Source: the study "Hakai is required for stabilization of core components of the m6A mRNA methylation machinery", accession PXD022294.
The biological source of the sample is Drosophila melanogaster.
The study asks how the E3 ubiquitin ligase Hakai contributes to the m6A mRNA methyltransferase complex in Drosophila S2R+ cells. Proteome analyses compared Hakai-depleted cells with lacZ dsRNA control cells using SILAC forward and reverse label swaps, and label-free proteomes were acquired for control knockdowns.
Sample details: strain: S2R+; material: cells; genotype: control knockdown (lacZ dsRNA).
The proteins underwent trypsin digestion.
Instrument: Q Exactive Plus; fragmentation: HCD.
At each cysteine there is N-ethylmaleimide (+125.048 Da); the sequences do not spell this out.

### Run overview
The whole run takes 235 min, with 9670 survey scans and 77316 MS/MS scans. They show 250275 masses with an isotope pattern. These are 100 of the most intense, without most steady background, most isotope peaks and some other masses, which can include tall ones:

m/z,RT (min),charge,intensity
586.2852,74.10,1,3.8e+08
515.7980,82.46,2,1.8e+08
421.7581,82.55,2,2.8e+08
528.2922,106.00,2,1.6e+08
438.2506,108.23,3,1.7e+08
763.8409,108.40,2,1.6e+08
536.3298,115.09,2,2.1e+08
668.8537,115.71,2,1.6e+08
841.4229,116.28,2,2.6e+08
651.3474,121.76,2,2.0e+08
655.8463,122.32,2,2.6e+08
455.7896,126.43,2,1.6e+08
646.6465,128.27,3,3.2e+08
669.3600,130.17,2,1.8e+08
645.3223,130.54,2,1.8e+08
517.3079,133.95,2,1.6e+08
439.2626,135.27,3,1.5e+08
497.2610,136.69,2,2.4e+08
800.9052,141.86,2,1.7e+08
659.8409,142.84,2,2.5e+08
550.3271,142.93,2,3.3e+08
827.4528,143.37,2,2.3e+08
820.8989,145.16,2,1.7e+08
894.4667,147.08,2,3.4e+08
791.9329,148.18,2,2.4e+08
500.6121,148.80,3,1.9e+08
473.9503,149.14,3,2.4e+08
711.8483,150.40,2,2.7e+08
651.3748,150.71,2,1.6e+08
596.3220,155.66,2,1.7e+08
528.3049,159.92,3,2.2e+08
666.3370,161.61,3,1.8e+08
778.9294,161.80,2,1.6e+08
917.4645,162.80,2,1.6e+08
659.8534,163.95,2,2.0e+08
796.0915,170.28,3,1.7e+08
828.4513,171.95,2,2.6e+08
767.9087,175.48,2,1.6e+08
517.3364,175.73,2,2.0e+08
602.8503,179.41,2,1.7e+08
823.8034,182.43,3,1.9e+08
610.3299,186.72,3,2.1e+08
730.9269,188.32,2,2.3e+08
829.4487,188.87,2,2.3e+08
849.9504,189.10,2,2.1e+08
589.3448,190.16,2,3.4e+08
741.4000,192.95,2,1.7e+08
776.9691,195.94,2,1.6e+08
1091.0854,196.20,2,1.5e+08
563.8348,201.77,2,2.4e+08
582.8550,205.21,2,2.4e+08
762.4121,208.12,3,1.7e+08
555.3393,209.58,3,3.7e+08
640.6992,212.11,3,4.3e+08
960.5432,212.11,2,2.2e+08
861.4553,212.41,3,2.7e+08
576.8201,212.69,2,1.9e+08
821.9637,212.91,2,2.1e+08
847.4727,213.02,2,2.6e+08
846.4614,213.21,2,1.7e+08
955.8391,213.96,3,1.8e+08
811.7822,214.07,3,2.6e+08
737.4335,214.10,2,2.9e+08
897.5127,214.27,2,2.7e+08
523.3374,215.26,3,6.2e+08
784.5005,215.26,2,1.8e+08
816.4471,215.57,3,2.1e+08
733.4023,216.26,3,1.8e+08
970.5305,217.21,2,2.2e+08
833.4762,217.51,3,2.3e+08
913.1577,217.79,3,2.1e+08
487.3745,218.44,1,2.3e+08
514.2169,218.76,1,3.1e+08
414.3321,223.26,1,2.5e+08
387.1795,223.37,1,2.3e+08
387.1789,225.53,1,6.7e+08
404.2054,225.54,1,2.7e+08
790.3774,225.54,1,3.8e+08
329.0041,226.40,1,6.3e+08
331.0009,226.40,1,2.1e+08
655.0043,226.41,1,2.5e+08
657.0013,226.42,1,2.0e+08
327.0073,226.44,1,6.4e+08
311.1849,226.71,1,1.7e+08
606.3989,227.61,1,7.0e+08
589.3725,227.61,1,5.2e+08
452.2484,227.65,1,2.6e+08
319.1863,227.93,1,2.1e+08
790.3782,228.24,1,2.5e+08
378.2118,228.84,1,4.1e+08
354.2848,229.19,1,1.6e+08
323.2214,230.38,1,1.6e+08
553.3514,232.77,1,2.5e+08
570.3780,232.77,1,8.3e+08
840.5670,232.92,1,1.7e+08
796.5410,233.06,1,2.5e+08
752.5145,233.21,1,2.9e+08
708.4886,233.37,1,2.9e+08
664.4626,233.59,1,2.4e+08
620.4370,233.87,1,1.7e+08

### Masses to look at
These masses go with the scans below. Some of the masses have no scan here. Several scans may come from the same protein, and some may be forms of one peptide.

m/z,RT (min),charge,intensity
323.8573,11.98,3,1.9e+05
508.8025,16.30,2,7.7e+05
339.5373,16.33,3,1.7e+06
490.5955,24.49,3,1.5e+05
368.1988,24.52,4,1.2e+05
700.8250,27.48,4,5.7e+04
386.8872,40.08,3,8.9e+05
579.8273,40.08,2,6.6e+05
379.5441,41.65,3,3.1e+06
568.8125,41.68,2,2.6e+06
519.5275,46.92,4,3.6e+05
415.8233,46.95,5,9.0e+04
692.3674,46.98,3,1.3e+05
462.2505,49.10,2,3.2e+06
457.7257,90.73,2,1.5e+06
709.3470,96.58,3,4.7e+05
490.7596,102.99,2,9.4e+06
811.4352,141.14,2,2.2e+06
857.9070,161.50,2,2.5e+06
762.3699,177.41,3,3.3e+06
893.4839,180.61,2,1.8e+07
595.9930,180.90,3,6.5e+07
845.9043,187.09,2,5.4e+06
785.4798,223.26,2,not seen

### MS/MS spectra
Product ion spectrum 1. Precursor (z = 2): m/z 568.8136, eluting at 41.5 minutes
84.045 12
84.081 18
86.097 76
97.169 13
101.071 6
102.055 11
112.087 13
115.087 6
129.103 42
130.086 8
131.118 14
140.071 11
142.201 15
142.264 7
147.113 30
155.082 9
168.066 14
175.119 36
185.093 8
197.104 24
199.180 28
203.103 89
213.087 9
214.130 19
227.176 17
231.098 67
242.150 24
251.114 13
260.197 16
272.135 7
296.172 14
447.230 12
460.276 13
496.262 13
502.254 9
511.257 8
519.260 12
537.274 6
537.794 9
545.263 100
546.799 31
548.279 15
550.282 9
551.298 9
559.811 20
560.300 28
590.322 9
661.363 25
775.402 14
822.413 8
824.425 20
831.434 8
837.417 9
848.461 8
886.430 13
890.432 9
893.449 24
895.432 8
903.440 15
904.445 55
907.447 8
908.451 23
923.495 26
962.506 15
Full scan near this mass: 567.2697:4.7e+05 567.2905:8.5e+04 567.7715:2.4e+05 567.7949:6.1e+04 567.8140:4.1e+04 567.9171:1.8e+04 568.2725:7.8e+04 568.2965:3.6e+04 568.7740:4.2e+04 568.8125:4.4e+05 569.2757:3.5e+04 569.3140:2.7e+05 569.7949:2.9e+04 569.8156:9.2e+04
Likeliest peptide: GRVYLTGTNR
Confidence: 0.99
From: Protein argonaute-2 (AGO2, Q9VUQ5)
Explained peaks:
y1	175.119
y4	447.230
y5	548.279
y6	661.363
y7	824.425
y8	923.495
b2	214.130
b8	848.461
b9	962.506
y2-NH3	272.135
b2-NH3	197.104
b3-NH3	296.172
b8-NH3	831.434
precursor-H2O^2	559.811
precursor-NH3^2	560.300
immonium L/I	86.097
immonium R-NH3	112.087

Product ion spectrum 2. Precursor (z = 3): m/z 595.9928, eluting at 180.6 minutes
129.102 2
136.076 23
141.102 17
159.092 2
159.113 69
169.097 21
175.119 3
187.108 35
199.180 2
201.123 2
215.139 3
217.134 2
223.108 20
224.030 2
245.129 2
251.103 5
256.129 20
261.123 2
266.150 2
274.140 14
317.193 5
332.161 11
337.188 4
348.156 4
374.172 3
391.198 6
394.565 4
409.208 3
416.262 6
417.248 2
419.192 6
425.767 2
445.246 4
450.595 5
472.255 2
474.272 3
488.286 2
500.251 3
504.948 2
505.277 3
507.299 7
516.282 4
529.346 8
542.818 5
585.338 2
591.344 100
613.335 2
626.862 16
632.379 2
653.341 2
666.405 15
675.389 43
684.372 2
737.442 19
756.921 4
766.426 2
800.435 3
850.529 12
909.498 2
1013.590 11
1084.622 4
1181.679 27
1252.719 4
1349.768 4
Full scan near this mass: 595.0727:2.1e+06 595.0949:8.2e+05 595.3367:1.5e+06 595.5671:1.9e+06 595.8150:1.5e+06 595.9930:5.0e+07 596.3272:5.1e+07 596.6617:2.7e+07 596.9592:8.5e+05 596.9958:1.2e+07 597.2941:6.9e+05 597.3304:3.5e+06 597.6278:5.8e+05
Likeliest peptide: SVSYPAPAYLAHLVAAR
Confidence: 0.99
From: Protein argonaute-2 (AGO2, Q9VUQ5)
Explained peaks:
y1	175.119
y3	317.193
y4	416.262
y5	529.346
y6	666.405
y7	737.442
y8	850.529
y8^2	425.767
y9	1013.590
y9^2	507.299
y10	1084.622
y10^2	542.818
y11	1181.679
y11^2	591.344
y12	1252.719
y12^2	626.862
y13	1349.768
y13^2	675.389
y14^2	756.921
y14^3	504.948
y15^2	800.435
b2	187.108
b3	274.140
b2-H2O	169.097
b3-H2O	256.129
b4-H2O	419.192
a2	159.113
internal SY-CO	223.108
internal SY	251.103
internal YP	261.123
internal PAP	266.150
internal YPA	332.161
internal PAPA	337.188
internal SYP	348.156
internal PAYL	445.246
internal PAPAY	500.251
internal PAYLA	516.282
internal PAPAYL	613.335
internal PAYLAH	653.341
immonium Y	136.076

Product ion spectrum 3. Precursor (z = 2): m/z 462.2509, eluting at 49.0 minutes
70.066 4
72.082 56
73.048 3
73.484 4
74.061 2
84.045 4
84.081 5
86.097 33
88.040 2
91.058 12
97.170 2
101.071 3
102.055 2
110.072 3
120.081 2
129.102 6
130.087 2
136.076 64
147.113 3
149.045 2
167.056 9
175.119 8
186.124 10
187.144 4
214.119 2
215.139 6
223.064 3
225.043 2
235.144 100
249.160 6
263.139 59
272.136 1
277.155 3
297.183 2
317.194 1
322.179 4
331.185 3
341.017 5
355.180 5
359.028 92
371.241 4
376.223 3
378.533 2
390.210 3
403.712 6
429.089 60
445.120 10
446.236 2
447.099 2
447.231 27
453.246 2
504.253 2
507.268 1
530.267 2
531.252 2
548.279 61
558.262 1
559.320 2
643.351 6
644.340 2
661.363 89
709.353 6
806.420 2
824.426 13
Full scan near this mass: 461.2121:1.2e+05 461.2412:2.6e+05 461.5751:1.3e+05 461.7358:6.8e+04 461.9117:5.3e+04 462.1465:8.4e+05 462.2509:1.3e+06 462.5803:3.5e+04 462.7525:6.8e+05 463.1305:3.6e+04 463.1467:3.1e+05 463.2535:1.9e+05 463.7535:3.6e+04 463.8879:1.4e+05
Relative to scan 1, the neutral mass is about 213.13 Da lighter. The peaks in common include that scan's y1, y4, y5, y6 and y7.
Likeliest peptide: VYLTGTNR
Confidence: 0.99
From: Protein argonaute-2 (AGO2, Q9VUQ5)
Explained peaks:
y1	175.119
y3	390.210
y4	447.231
y5	548.279
y6	661.363
y6^2	331.185
y7	824.426
b2	263.139
b3	376.223
y2-NH3	272.136
y5-H2O	530.267
y5-NH3	531.252
y6-H2O	643.351
y6-NH3	644.340
y6-H2O^2	322.179
y7-H2O	806.420
y7-H2O^2	403.712
a2	235.144
precursor-H2O^2	453.246
internal LT-CO	187.144
internal LT	215.139
internal YL-CO	249.160
internal YL	277.155
immonium V	72.082
immonium T	74.061
immonium L/I	86.097
immonium Y	136.076

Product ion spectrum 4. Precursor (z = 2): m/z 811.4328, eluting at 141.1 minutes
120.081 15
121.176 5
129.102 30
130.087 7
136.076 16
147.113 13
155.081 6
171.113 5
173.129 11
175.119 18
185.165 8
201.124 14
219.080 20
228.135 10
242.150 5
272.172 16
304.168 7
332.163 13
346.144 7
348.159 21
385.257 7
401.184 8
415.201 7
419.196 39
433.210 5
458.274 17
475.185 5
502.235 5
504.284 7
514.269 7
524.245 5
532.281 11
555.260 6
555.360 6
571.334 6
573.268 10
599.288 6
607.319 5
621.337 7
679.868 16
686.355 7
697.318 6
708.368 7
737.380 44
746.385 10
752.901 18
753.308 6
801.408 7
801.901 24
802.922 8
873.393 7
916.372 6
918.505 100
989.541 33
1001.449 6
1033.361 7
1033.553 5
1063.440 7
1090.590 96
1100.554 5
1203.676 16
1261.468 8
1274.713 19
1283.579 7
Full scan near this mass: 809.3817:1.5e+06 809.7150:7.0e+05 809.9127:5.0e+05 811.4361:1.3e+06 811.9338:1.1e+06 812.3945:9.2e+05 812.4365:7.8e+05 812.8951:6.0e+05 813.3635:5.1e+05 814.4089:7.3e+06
Likeliest peptide: TVM[+15.9949]AITAPLSYPVSR
Confidence: 0.99
From: Unextended protein (uex, A0A0B7P9G0)
Explained peaks:
y1	175.119
y4	458.274
y5	621.337
y6	708.368
y8	918.505
y9	989.541
y10	1090.590
y11	1203.676
y12	1274.713
b2	201.124
b3	348.159
b4	419.196
b5	532.281
b4-H2O	401.184
b5-H2O	514.269
b7-H2O	686.355
a2	173.129
a5	504.284
precursor-NH3^2	802.922
internal M[+15.9949]A	219.080
internal M[+15.9949]AI	332.163
internal M[+15.9949]AIT	433.210
immonium Y	136.076

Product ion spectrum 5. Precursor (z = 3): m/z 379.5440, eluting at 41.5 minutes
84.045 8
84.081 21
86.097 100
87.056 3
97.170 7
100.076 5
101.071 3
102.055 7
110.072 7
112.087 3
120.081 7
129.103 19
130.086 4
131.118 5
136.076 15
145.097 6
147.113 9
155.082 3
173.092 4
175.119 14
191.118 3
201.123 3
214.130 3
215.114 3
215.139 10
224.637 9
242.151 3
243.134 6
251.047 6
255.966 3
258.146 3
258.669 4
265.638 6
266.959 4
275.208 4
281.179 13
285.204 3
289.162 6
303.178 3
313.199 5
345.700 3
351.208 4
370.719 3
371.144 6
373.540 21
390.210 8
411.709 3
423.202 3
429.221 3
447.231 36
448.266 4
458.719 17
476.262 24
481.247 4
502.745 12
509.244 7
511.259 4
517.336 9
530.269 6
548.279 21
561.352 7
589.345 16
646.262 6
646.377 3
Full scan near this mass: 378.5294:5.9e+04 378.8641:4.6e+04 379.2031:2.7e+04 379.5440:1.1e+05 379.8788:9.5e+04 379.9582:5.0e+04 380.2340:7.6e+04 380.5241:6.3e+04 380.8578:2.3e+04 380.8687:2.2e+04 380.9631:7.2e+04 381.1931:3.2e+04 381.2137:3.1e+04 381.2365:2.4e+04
The same neutral mass as scan 1, at another charge and at about the same time. Recurring here: scan 1's b2, y1, y4 and y5.
Likeliest peptide: GRVYLTGTNR
Confidence: 0.99
From: Protein argonaute-2 (AGO2, Q9VUQ5)
Explained peaks:
y1	175.119
y2	289.162
y3	390.210
y4	447.231
y5	548.279
b2	214.130
b3	313.199
b4	476.262
b5	589.345
b6^2	345.700
y4-H2O	429.221
y4-H2O^2	215.114
y5-H2O	530.269
y5-H2O^2	265.638
a3	285.204
a4	448.266
a5	561.352
precursor-H2O^3	373.540
internal LT	215.139
immonium L/I	86.097
immonium N	87.056
immonium R-NH3	112.087
immonium Y	136.076

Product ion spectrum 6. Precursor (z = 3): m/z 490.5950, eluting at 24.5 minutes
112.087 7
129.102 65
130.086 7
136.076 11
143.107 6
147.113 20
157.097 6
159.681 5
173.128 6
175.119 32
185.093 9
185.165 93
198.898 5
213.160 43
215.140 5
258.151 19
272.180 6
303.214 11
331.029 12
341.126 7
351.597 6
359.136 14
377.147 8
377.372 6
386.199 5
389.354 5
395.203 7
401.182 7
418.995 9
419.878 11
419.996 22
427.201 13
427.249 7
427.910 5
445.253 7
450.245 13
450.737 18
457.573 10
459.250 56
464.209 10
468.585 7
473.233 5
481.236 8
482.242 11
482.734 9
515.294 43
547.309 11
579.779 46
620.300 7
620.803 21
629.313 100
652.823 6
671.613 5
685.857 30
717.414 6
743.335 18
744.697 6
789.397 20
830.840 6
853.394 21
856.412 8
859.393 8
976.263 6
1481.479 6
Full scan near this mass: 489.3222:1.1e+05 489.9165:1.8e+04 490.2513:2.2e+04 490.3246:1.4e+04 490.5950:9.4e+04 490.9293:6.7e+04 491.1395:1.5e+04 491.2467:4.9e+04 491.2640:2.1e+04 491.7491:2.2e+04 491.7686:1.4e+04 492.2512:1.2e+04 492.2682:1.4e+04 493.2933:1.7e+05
Likeliest peptide: VLVGNKNDDPDRK
Confidence: 0.99
From: LD21953p (Rab35, Q9W5X0)
Explained peaks:
y1	147.113
y2	303.214
y4	515.294
y4^2	258.151
y7	859.393
y10^2	579.779
y11^2	629.313
y11^3	419.878
y12^2	685.857
y12^3	457.573
b2	213.160
y1-H2O	129.102
y1-NH3	130.086
y11-NH3^2	620.803
a2	185.165
internal VG	157.097
immonium R-NH3	112.087

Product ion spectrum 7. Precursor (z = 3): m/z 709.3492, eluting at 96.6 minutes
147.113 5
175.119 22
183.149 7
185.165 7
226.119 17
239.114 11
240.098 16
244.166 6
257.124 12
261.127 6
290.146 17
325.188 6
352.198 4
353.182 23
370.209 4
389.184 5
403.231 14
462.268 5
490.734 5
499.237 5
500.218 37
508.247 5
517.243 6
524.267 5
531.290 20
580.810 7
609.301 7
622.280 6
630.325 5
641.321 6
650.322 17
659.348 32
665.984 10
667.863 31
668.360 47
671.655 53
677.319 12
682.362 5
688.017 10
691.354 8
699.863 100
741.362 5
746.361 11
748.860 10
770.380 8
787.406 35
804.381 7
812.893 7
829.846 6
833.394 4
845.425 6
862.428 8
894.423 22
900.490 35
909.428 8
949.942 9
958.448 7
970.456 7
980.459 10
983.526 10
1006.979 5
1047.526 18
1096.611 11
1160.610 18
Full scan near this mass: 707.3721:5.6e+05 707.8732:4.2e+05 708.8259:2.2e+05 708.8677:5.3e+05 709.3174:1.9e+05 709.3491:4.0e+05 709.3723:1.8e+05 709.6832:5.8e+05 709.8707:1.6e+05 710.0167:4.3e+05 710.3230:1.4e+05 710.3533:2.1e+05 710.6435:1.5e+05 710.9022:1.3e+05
Likeliest peptide: IPQYQSQTSLAYHM[+15.9949]SVTR
Confidence: 0.99
From: SD10469p (Dmel\CG8468, Q7K1L4)
Explained peaks:
y1	175.119
y4	462.268
y5	609.301
y6	746.361
y7	909.428
y8	980.459
y8^2	490.734
y11^2	641.321
y13^2	748.860
y14^2	812.893
y15^2	894.423
y16^2	958.448
y17^2	1006.979
y17^3	671.655
b5	630.325
b7	845.425
y6-CH4SO	682.362
y14-NH3^2	804.381
y15-CH4SO^2	862.428
y16-NH3^2	949.942
a2	183.149
precursor-CH4SO^3	688.017
Further peaks fit a co-eluting peptide: QQLM[+15.9949]LQQQLDR, charge 2, m/z 708.87; its peaks: b2 257.124, y2 290.146, b3 370.209, y3 403.231, b4 517.243, y4 531.290, y5 659.348, y6 787.406, y7 900.490, y8 1047.526, y9 1160.610

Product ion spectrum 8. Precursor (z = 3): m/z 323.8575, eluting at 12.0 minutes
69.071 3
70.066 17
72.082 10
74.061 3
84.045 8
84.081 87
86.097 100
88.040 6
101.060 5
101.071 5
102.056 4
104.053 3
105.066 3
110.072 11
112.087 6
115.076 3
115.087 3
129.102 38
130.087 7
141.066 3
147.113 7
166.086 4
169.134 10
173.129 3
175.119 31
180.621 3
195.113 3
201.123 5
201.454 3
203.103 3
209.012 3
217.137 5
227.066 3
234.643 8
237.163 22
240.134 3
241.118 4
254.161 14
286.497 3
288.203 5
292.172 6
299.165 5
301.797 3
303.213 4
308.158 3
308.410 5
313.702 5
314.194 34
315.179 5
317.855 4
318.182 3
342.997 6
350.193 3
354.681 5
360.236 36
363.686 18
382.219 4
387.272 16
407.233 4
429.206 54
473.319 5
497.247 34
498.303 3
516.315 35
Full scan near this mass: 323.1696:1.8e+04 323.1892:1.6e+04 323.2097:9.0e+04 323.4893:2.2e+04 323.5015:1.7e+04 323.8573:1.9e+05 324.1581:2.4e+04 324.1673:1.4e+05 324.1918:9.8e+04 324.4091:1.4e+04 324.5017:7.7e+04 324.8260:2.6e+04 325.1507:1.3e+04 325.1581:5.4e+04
Likeliest peptide: RPQDIGKR
Confidence: 0.99
From: SD10469p (Dmel\CG8468, Q7K1L4)
Explained peaks:
y1	175.119
y2	303.213
y3	360.236
y3^2	180.621
y4	473.319
y4^2	237.163
y7^2	407.233
b2	254.161
b3	382.219
b4	497.247
y6-NH3^2	350.193
precursor-H2O^3	317.855
precursor-NH3^3	318.182
immonium P	70.066
immonium Q-NH3	84.045
immonium K-NH3	84.081
immonium L/I	86.097
immonium D	88.040
immonium Q	101.071
immonium R-NH3	112.087

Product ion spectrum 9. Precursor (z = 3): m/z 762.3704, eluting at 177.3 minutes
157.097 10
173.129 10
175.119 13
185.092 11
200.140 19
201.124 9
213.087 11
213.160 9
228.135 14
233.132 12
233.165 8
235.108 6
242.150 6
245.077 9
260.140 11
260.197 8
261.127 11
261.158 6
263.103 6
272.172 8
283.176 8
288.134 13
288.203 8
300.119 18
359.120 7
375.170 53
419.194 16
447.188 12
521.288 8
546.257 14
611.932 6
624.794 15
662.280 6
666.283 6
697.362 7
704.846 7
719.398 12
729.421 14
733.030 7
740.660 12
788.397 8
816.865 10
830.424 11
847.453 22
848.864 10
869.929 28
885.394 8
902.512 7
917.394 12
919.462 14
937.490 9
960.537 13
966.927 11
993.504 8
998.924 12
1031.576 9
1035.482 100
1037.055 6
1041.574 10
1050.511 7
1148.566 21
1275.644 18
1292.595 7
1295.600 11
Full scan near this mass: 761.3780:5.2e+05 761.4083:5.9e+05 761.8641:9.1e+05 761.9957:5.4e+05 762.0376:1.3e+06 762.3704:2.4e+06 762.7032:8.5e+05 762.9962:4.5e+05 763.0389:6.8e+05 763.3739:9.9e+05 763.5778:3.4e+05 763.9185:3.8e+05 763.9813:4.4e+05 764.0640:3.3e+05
Likeliest peptide: SPDFVYNSVDEAIQDDTKLK picked at isotope +1
Confidence: 0.99
From: Unextended protein (uex, A0A0B7P9G0)
Explained peaks:
y2	260.197
y6	719.398
y7	847.453
y8	960.537
y9	1031.576
y11	1275.644
y14^2	788.397
y15^2	869.929
y16^2	919.462
y18^2	1050.511
y19^3	733.030
b2	185.092
b3	300.119
b4	447.188
b5	546.257
y7-NH3	830.424
a2	157.097
a4	419.194
internal QDD	359.120

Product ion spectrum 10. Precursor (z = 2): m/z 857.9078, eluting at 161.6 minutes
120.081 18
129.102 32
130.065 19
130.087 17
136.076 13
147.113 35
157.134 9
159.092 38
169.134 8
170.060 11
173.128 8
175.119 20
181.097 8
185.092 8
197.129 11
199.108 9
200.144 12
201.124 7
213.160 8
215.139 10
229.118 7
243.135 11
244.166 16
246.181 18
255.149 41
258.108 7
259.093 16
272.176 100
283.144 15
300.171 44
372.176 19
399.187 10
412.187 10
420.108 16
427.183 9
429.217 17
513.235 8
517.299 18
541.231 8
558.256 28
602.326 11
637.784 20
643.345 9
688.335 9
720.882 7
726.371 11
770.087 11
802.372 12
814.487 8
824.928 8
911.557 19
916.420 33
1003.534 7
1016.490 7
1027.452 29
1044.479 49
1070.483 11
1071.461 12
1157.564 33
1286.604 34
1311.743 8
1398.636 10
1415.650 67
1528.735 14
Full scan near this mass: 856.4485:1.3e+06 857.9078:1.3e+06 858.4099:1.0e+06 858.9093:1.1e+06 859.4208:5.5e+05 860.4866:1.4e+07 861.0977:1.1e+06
Likeliest peptide: WLEEIQNNCDVVK
Confidence: 0.99
From: LD21953p (Rab35, Q9W5X0)
Explained peaks:
y1	147.113
y2	246.181
y5	688.335
y6	802.372
y7	916.420
y8	1044.479
y9	1157.564
y10	1286.604
y11	1415.650
y12	1528.735
b2	300.171
b3	429.217
b4	558.256
y1-H2O	129.102
y1-NH3	130.087
y8-NH3	1027.452
a2	272.176
internal LE-CO	215.139
internal LE	243.135
internal EE	259.093
internal LEE	372.176
immonium W	159.092

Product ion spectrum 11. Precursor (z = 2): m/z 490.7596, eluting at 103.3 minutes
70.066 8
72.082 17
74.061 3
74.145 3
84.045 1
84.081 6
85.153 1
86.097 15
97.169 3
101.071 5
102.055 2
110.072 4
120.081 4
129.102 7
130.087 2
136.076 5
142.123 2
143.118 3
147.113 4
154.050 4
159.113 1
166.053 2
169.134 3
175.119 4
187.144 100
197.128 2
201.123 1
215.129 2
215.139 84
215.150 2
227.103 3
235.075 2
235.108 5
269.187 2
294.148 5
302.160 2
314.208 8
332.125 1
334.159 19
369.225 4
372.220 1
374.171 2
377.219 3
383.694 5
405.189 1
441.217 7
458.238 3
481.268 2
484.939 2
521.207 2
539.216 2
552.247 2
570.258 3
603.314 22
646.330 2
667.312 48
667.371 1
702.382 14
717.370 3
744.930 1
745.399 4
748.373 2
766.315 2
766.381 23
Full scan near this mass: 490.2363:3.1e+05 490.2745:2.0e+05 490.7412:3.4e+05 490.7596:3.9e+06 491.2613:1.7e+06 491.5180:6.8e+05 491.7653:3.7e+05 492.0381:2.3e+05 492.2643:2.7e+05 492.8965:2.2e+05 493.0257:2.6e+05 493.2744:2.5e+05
Likeliest peptide: TIVPEFM[+15.9949]K
Confidence: 0.99
From: Protein argonaute-2 (AGO2, Q9VUQ5)
Explained peaks:
y1	147.113
y2	294.148
y3	441.217
y4	570.258
y5	667.312
y5^2	334.159
y6	766.381
y6^2	383.694
b2	215.139
b3	314.208
y1-H2O	129.102
y1-NH3	130.087
y3-CH4SO	377.219
y4-H2O	552.247
y5-CH4SO	603.314
y5-CH4SO^2	302.160
y6-CH4SO	702.382
y6-H2O	748.373
b2-H2O	197.128
a1	74.061
a2	187.144
internal PE	227.103
internal PEF	374.171
internal PEFM[+15.9949]	521.207
immonium P	70.066
immonium V	72.082
immonium E-H2O	84.045
immonium K-NH3	84.081
immonium L/I	86.097
immonium E	102.055
immonium F	120.081

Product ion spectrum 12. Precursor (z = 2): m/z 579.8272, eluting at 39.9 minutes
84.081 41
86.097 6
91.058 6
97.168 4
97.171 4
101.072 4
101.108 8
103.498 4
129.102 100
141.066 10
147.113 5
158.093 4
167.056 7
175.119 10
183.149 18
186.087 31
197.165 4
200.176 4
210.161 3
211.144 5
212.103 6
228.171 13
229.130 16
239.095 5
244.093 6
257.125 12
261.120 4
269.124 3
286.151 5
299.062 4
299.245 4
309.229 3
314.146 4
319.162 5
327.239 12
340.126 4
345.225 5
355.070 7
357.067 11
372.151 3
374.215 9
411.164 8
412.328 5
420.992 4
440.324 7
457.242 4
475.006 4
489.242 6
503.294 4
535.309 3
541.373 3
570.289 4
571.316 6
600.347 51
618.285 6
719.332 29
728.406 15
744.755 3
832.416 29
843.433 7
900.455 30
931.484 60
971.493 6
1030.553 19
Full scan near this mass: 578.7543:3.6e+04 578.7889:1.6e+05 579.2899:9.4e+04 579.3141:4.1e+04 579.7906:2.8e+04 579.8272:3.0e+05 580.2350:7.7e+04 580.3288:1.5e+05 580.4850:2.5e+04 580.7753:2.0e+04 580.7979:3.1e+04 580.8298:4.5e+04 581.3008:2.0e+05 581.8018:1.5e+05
Likeliest peptide: KVVITEDAQR
Confidence: 0.99
From: LD21953p (Rab35, Q9W5X0)
Explained peaks:
y1	175.119
y3	374.215
y4	489.242
y5	618.285
y6	719.332
y7	832.416
y8	931.484
y9	1030.553
b2	228.171
b3	327.239
b4	440.324
b5	541.373
y1-NH3	158.093
y2-NH3	286.151
y8-H2O^2	457.242
b2-H2O	210.161
b2-NH3	211.144
b3-H2O	309.229
a1	101.108
a2	200.176
a3	299.245
a4	412.328
precursor-NH3^2	571.316
immonium K-NH3	84.081
immonium L/I	86.097
immonium Q	101.072
Further peaks fit a co-eluting peptide: GGAAGDQPASGLR, charge 2, m/z 578.79; its peaks: b3 186.087, b4 257.125, b5 314.146, y3 345.225, y5 503.294, y6 600.347, y7 728.406, y8 843.433, y9 900.455, y10 971.493

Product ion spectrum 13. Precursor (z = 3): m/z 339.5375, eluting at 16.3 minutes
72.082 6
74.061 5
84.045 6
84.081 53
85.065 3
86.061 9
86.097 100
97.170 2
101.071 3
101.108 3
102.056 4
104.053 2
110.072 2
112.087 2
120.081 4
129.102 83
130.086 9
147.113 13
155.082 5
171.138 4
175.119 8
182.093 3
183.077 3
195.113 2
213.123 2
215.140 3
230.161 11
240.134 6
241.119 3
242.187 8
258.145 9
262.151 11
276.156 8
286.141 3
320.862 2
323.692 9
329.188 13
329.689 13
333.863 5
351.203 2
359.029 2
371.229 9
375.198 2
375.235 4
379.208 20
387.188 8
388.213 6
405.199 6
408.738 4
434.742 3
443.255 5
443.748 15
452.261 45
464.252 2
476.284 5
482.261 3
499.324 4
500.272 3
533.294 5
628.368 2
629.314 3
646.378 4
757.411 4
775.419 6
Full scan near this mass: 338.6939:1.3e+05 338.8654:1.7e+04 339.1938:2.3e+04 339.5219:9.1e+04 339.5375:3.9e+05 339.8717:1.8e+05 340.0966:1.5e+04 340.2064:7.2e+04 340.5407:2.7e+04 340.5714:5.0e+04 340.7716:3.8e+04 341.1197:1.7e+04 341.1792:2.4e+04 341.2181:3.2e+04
Likeliest peptide: LKELKEEK
Confidence: 0.90
From: CAAX prenyl protease (ste24a, Q7K172)
Explained peaks:
y1	147.113
y1^2	74.061
y2	276.156
y3	405.199
y4	533.294
y5	646.378
y5^2	323.692
y6	775.419
y6^2	388.213
y7^2	452.261
b2	242.187
b3	371.229
y1-H2O	129.102
y1-NH3	130.086
y2-H2O	258.145
y3-H2O	387.188
y5-H2O	628.368
y6-H2O	757.411
y6-H2O^2	379.208
y7-H2O^2	443.255
y7-NH3^2	443.748
precursor-NH3^3	333.863
internal KELK	499.324
internal ELKE	500.272
immonium E-H2O	84.045
immonium K-NH3	84.081
immonium L/I	86.097
immonium K	101.108
immonium E	102.056

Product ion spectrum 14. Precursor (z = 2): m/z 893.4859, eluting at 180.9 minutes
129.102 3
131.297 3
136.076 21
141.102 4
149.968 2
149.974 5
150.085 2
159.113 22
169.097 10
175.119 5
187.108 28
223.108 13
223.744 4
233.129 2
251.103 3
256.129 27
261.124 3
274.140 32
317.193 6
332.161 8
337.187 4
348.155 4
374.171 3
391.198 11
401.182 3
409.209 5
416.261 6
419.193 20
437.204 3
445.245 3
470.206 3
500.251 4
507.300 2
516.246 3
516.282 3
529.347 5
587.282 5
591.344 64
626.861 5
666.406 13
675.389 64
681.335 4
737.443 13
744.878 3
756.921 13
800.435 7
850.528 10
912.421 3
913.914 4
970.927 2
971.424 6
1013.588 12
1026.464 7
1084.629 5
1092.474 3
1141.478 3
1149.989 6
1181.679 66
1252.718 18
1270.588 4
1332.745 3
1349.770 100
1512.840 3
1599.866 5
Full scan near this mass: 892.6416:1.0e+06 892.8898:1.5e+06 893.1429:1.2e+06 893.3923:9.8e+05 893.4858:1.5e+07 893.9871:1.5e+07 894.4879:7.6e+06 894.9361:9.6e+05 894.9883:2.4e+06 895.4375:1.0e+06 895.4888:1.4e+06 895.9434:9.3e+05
The same neutral mass as scan 2, in a different charge state and at about the same time. Recurring here: that scan's y11, y11^2, y12, y12^2, y13, y13^2, y14^2 and y15^2.
Likeliest peptide: SVSYPAPAYLAHLVAAR
Confidence: 0.99
From: Protein argonaute-2 (AGO2, Q9VUQ5)
Explained peaks:
y1	175.119
y3	317.193
y4	416.261
y5	529.347
y6	666.406
y7	737.443
y8	850.528
y9	1013.588
y9^2	507.300
y10	1084.629
y11	1181.679
y11^2	591.344
y12	1252.718
y12^2	626.861
y13	1349.770
y13^2	675.389
y14	1512.840
y14^2	756.921
y15	1599.866
y15^2	800.435
b2	187.108
b3	274.140
b4	437.204
y13-NH3	1332.745
b2-H2O	169.097
b3-H2O	256.129
b4-H2O	419.193
b5-H2O	516.246
b6-H2O	587.282
a2	159.113
a4	409.209
internal SY-CO	223.108
internal YP-CO	233.129
internal SY	251.103
internal YP	261.124
internal YPA	332.161
internal PAPA	337.187
internal SYP	348.155
internal PAYL	445.245
internal PAPAY	500.251
internal PAYLA	516.282
immonium Y	136.076

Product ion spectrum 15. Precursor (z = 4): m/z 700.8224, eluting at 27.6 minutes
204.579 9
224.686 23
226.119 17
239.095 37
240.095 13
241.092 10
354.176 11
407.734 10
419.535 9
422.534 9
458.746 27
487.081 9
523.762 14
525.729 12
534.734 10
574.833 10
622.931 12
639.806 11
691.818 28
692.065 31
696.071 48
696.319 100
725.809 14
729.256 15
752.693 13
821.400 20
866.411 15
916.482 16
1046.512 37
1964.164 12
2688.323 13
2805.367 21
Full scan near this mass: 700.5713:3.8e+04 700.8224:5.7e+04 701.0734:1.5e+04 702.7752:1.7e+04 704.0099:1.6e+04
Likeliest peptide: unknown

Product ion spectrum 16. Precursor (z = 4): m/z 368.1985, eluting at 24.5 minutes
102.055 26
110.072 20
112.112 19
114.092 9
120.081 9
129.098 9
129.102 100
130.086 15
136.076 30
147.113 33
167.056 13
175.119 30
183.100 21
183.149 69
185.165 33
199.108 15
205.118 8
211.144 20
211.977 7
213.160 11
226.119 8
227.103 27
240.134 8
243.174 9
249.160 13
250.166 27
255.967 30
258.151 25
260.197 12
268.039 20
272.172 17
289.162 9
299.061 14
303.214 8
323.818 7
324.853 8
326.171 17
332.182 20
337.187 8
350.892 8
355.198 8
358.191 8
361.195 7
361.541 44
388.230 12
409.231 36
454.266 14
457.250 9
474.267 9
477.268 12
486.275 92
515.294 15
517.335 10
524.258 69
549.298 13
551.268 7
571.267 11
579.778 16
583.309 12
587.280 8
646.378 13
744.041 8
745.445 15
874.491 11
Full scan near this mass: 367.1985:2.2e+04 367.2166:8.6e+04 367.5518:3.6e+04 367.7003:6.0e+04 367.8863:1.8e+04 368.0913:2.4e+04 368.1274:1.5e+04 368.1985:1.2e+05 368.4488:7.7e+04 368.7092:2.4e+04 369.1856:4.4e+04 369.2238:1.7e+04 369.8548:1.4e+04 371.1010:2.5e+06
Same neutral mass as scan 6, at another charge and at about the same time. Recurring here: scan 6's b2, y1, y2, y4, y4^2 and y10^2.
Likeliest peptide: VLVGNKNDDPDRK
Confidence: 0.90
From: LD21953p (Rab35, Q9W5X0)
Explained peaks:
y1	147.113
y2	303.214
y4	515.294
y4^2	258.151
y9^2	551.268
y10^2	579.778
b2	213.160
y1-H2O	129.102
y1-NH3	130.086
y10-NH3^2	571.267
a2	185.165
Further peaks fit a co-eluting peptide: KPEVEEKIK, charge 3, m/z 367.22; its peaks: y2 260.197, b3 355.198, b4 454.266, y4 517.335, b5 583.309, y5 646.378, y6 745.445, y7 874.491

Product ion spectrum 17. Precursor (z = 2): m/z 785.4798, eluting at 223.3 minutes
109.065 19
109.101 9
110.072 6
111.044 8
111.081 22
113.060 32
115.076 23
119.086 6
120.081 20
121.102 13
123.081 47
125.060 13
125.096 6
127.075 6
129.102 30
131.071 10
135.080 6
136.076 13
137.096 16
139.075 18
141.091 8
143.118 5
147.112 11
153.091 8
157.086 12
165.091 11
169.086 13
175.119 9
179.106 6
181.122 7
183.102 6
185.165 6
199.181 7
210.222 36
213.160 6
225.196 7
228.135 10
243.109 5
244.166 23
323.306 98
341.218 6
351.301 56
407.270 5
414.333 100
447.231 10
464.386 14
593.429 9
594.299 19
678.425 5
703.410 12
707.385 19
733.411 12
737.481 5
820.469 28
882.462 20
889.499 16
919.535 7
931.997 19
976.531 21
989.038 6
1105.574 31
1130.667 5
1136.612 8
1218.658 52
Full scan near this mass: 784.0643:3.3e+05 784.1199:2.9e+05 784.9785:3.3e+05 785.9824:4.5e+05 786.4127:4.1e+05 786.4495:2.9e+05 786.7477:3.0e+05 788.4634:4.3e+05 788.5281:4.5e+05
Likeliest peptide: no confident match

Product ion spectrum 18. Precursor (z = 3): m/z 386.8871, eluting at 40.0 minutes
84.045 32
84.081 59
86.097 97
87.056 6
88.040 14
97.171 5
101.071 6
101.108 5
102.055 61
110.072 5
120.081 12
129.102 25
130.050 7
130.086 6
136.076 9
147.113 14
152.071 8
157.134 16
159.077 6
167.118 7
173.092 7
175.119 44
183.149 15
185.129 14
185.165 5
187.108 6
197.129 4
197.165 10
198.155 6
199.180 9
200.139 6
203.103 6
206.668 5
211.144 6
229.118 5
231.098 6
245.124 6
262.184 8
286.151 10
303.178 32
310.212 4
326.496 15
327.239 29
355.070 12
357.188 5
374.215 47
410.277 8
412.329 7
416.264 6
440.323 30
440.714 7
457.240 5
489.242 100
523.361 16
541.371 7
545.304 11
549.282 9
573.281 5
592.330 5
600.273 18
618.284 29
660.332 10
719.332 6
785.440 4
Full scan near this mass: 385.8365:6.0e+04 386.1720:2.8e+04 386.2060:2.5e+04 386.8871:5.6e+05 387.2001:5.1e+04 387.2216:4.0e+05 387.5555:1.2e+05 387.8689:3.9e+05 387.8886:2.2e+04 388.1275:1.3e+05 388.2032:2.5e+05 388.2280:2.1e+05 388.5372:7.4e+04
Same neutral mass as scan 12, in a different charge state and at about the same time. The peaks in common include scan 12's b3, b4, b5, y1, y3, y4, y5 and y6.
Likeliest peptide: KVVITEDAQR
Confidence: 0.99
From: LD21953p (Rab35, Q9W5X0)
Explained peaks:
y1	175.119
y2	303.178
y3	374.215
y4	489.242
y4^2	245.124
y5	618.284
y6	719.332
b3	327.239
b4	440.323
b5	541.371
b7	785.440
y2-NH3	286.151
y3-NH3	357.188
y5-H2O	600.273
y8-H2O^2	457.240
b2-NH3	211.144
b3-NH3	310.212
b5-H2O	523.361
b5-H2O^2	262.184
a1	101.108
a4	412.329
internal TE-CO	203.103
internal TE	231.098
immonium E-H2O	84.045
immonium K-NH3	84.081
immonium L/I	86.097
immonium D	88.040
immonium Q	101.071
immonium E	102.055

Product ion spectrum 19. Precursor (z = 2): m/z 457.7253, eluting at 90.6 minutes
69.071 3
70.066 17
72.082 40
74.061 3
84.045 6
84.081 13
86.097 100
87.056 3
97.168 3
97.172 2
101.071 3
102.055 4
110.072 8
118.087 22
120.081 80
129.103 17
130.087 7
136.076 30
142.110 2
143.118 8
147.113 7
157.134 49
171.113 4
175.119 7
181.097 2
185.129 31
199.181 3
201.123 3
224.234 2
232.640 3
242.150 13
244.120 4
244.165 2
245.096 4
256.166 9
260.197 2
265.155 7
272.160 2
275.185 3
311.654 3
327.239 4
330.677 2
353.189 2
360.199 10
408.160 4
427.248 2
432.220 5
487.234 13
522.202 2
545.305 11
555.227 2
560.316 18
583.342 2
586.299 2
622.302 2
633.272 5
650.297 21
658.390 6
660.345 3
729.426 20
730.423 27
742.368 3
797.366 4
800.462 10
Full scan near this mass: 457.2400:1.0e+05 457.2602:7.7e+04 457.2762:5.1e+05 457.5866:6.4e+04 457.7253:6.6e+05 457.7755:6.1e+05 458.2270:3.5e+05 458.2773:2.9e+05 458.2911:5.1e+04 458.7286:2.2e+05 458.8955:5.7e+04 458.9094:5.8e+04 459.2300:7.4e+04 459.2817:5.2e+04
Likeliest peptide: KNPM[+15.9949]YFV
Confidence: 0.90
From: Protein argonaute-2 (AGO2, Q9VUQ5)
Explained peaks:
y1	118.087
y2	265.155
b4	487.234
b4^2	244.120
b5	650.297
b6	797.366
b5-CH4SO	586.299
b5-NH3	633.272
a5	622.302
internal PM[+15.9949]Y	408.160
internal NPM[+15.9949]Y	522.202
internal PM[+15.9949]YF	555.227
immonium P	70.066
immonium V	72.082
immonium K-NH3	84.081
immonium N	87.056
immonium F	120.081
immonium Y	136.076
Further peaks fit a co-eluting peptide: IAALLQER, charge 2, m/z 457.28; its peaks: y1 175.119, b2 185.129, b3 256.166, y3 432.220, y4 545.305, y5 658.390, y6 729.426, y7 800.462

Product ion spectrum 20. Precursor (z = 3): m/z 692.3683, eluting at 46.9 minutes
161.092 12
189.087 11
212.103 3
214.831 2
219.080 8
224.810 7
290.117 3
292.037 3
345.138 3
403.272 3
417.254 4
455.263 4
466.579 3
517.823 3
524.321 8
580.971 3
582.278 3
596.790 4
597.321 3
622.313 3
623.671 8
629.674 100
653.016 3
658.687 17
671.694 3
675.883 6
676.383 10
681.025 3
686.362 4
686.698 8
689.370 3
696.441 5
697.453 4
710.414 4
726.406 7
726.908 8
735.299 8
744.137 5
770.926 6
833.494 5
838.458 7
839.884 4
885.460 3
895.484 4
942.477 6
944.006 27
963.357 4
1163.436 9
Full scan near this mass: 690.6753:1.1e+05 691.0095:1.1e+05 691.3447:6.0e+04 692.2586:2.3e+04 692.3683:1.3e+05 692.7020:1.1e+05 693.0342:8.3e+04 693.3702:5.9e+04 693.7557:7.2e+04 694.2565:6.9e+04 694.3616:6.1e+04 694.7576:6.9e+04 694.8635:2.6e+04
Likeliest peptide: TSPNEQQKDTLHLKPNPK
Confidence: 0.90
From: LD21953p (Rab35, Q9W5X0)
Explained peaks:
y4	455.263
y6	696.441
y7	833.494
y7^2	417.254
y9^2	524.321
y14^2	838.458
y15^2	895.484
y15^3	597.321
y16^2	944.006
y16^3	629.674
y17^3	658.687
b2	189.087
a2	161.092
precursor-H2O^3	686.362
precursor-NH3^3	686.698

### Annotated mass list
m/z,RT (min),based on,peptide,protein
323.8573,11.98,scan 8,RPQDIGKR,SD10469p (Q7K1L4)
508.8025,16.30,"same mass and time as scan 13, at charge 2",LKELKEEK,ste24a
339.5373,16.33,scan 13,LKELKEEK,ste24a
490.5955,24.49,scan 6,VLVGNKNDDPDRK,Rab35
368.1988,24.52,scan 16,VLVGNKNDDPDRK,Rab35
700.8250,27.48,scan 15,unlabelled,-
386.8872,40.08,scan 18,KVVITEDAQR,Rab35
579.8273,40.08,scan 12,KVVITEDAQR,Rab35
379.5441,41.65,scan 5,GRVYLTGTNR,AGO2
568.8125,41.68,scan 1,GRVYLTGTNR,AGO2
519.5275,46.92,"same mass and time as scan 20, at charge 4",TSPNEQQKDTLHLKPNPK,Rab35
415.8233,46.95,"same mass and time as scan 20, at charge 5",TSPNEQQKDTLHLKPNPK,Rab35
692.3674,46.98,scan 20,TSPNEQQKDTLHLKPNPK,Rab35
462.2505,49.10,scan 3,VYLTGTNR,AGO2
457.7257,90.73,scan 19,KNPM[+15.9949]YFV,AGO2
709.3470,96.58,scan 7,IPQYQSQTSLAYHM[+15.9949]SVTR,SD10469p (Q7K1L4)
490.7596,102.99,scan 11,TIVPEFM[+15.9949]K,AGO2
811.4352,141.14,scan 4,TVM[+15.9949]AITAPLSYPVSR,uex
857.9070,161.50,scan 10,WLEEIQNNCDVVK,Rab35
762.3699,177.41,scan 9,SPDFVYNSVDEAIQDDTKLK picked at isotope +1,uex
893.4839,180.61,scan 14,SVSYPAPAYLAHLVAAR,AGO2
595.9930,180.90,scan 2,SVSYPAPAYLAHLVAAR,AGO2
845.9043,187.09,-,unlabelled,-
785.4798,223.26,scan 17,unlabelled,-

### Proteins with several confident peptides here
- Scans 1, 2, 3, 5, 11, 14 and 19: 5 peptides of Protein argonaute-2 (AGO2, Q9VUQ5). These scans cover residues 1162-1188 and 1200-1214 of its 1214 residues.
- Scans 4 and 9: 2 peptides of Unextended protein (uex, A0A0B7P9G0). These scans cover residues 311-325 and 764-783 of its 834 residues.
- Scans 6, 10, 12, 16, 18 and 20: 4 peptides of LD21953p (Rab35, Q9W5X0). These scans cover residues 102-114, 116-137 and 175-192 of its 201 residues.
- Scans 7 and 8: 2 peptides of SD10469p (Dmel\CG8468, Q7K1L4). These scans cover residues 385-392 and 426-443 of its 678 residues.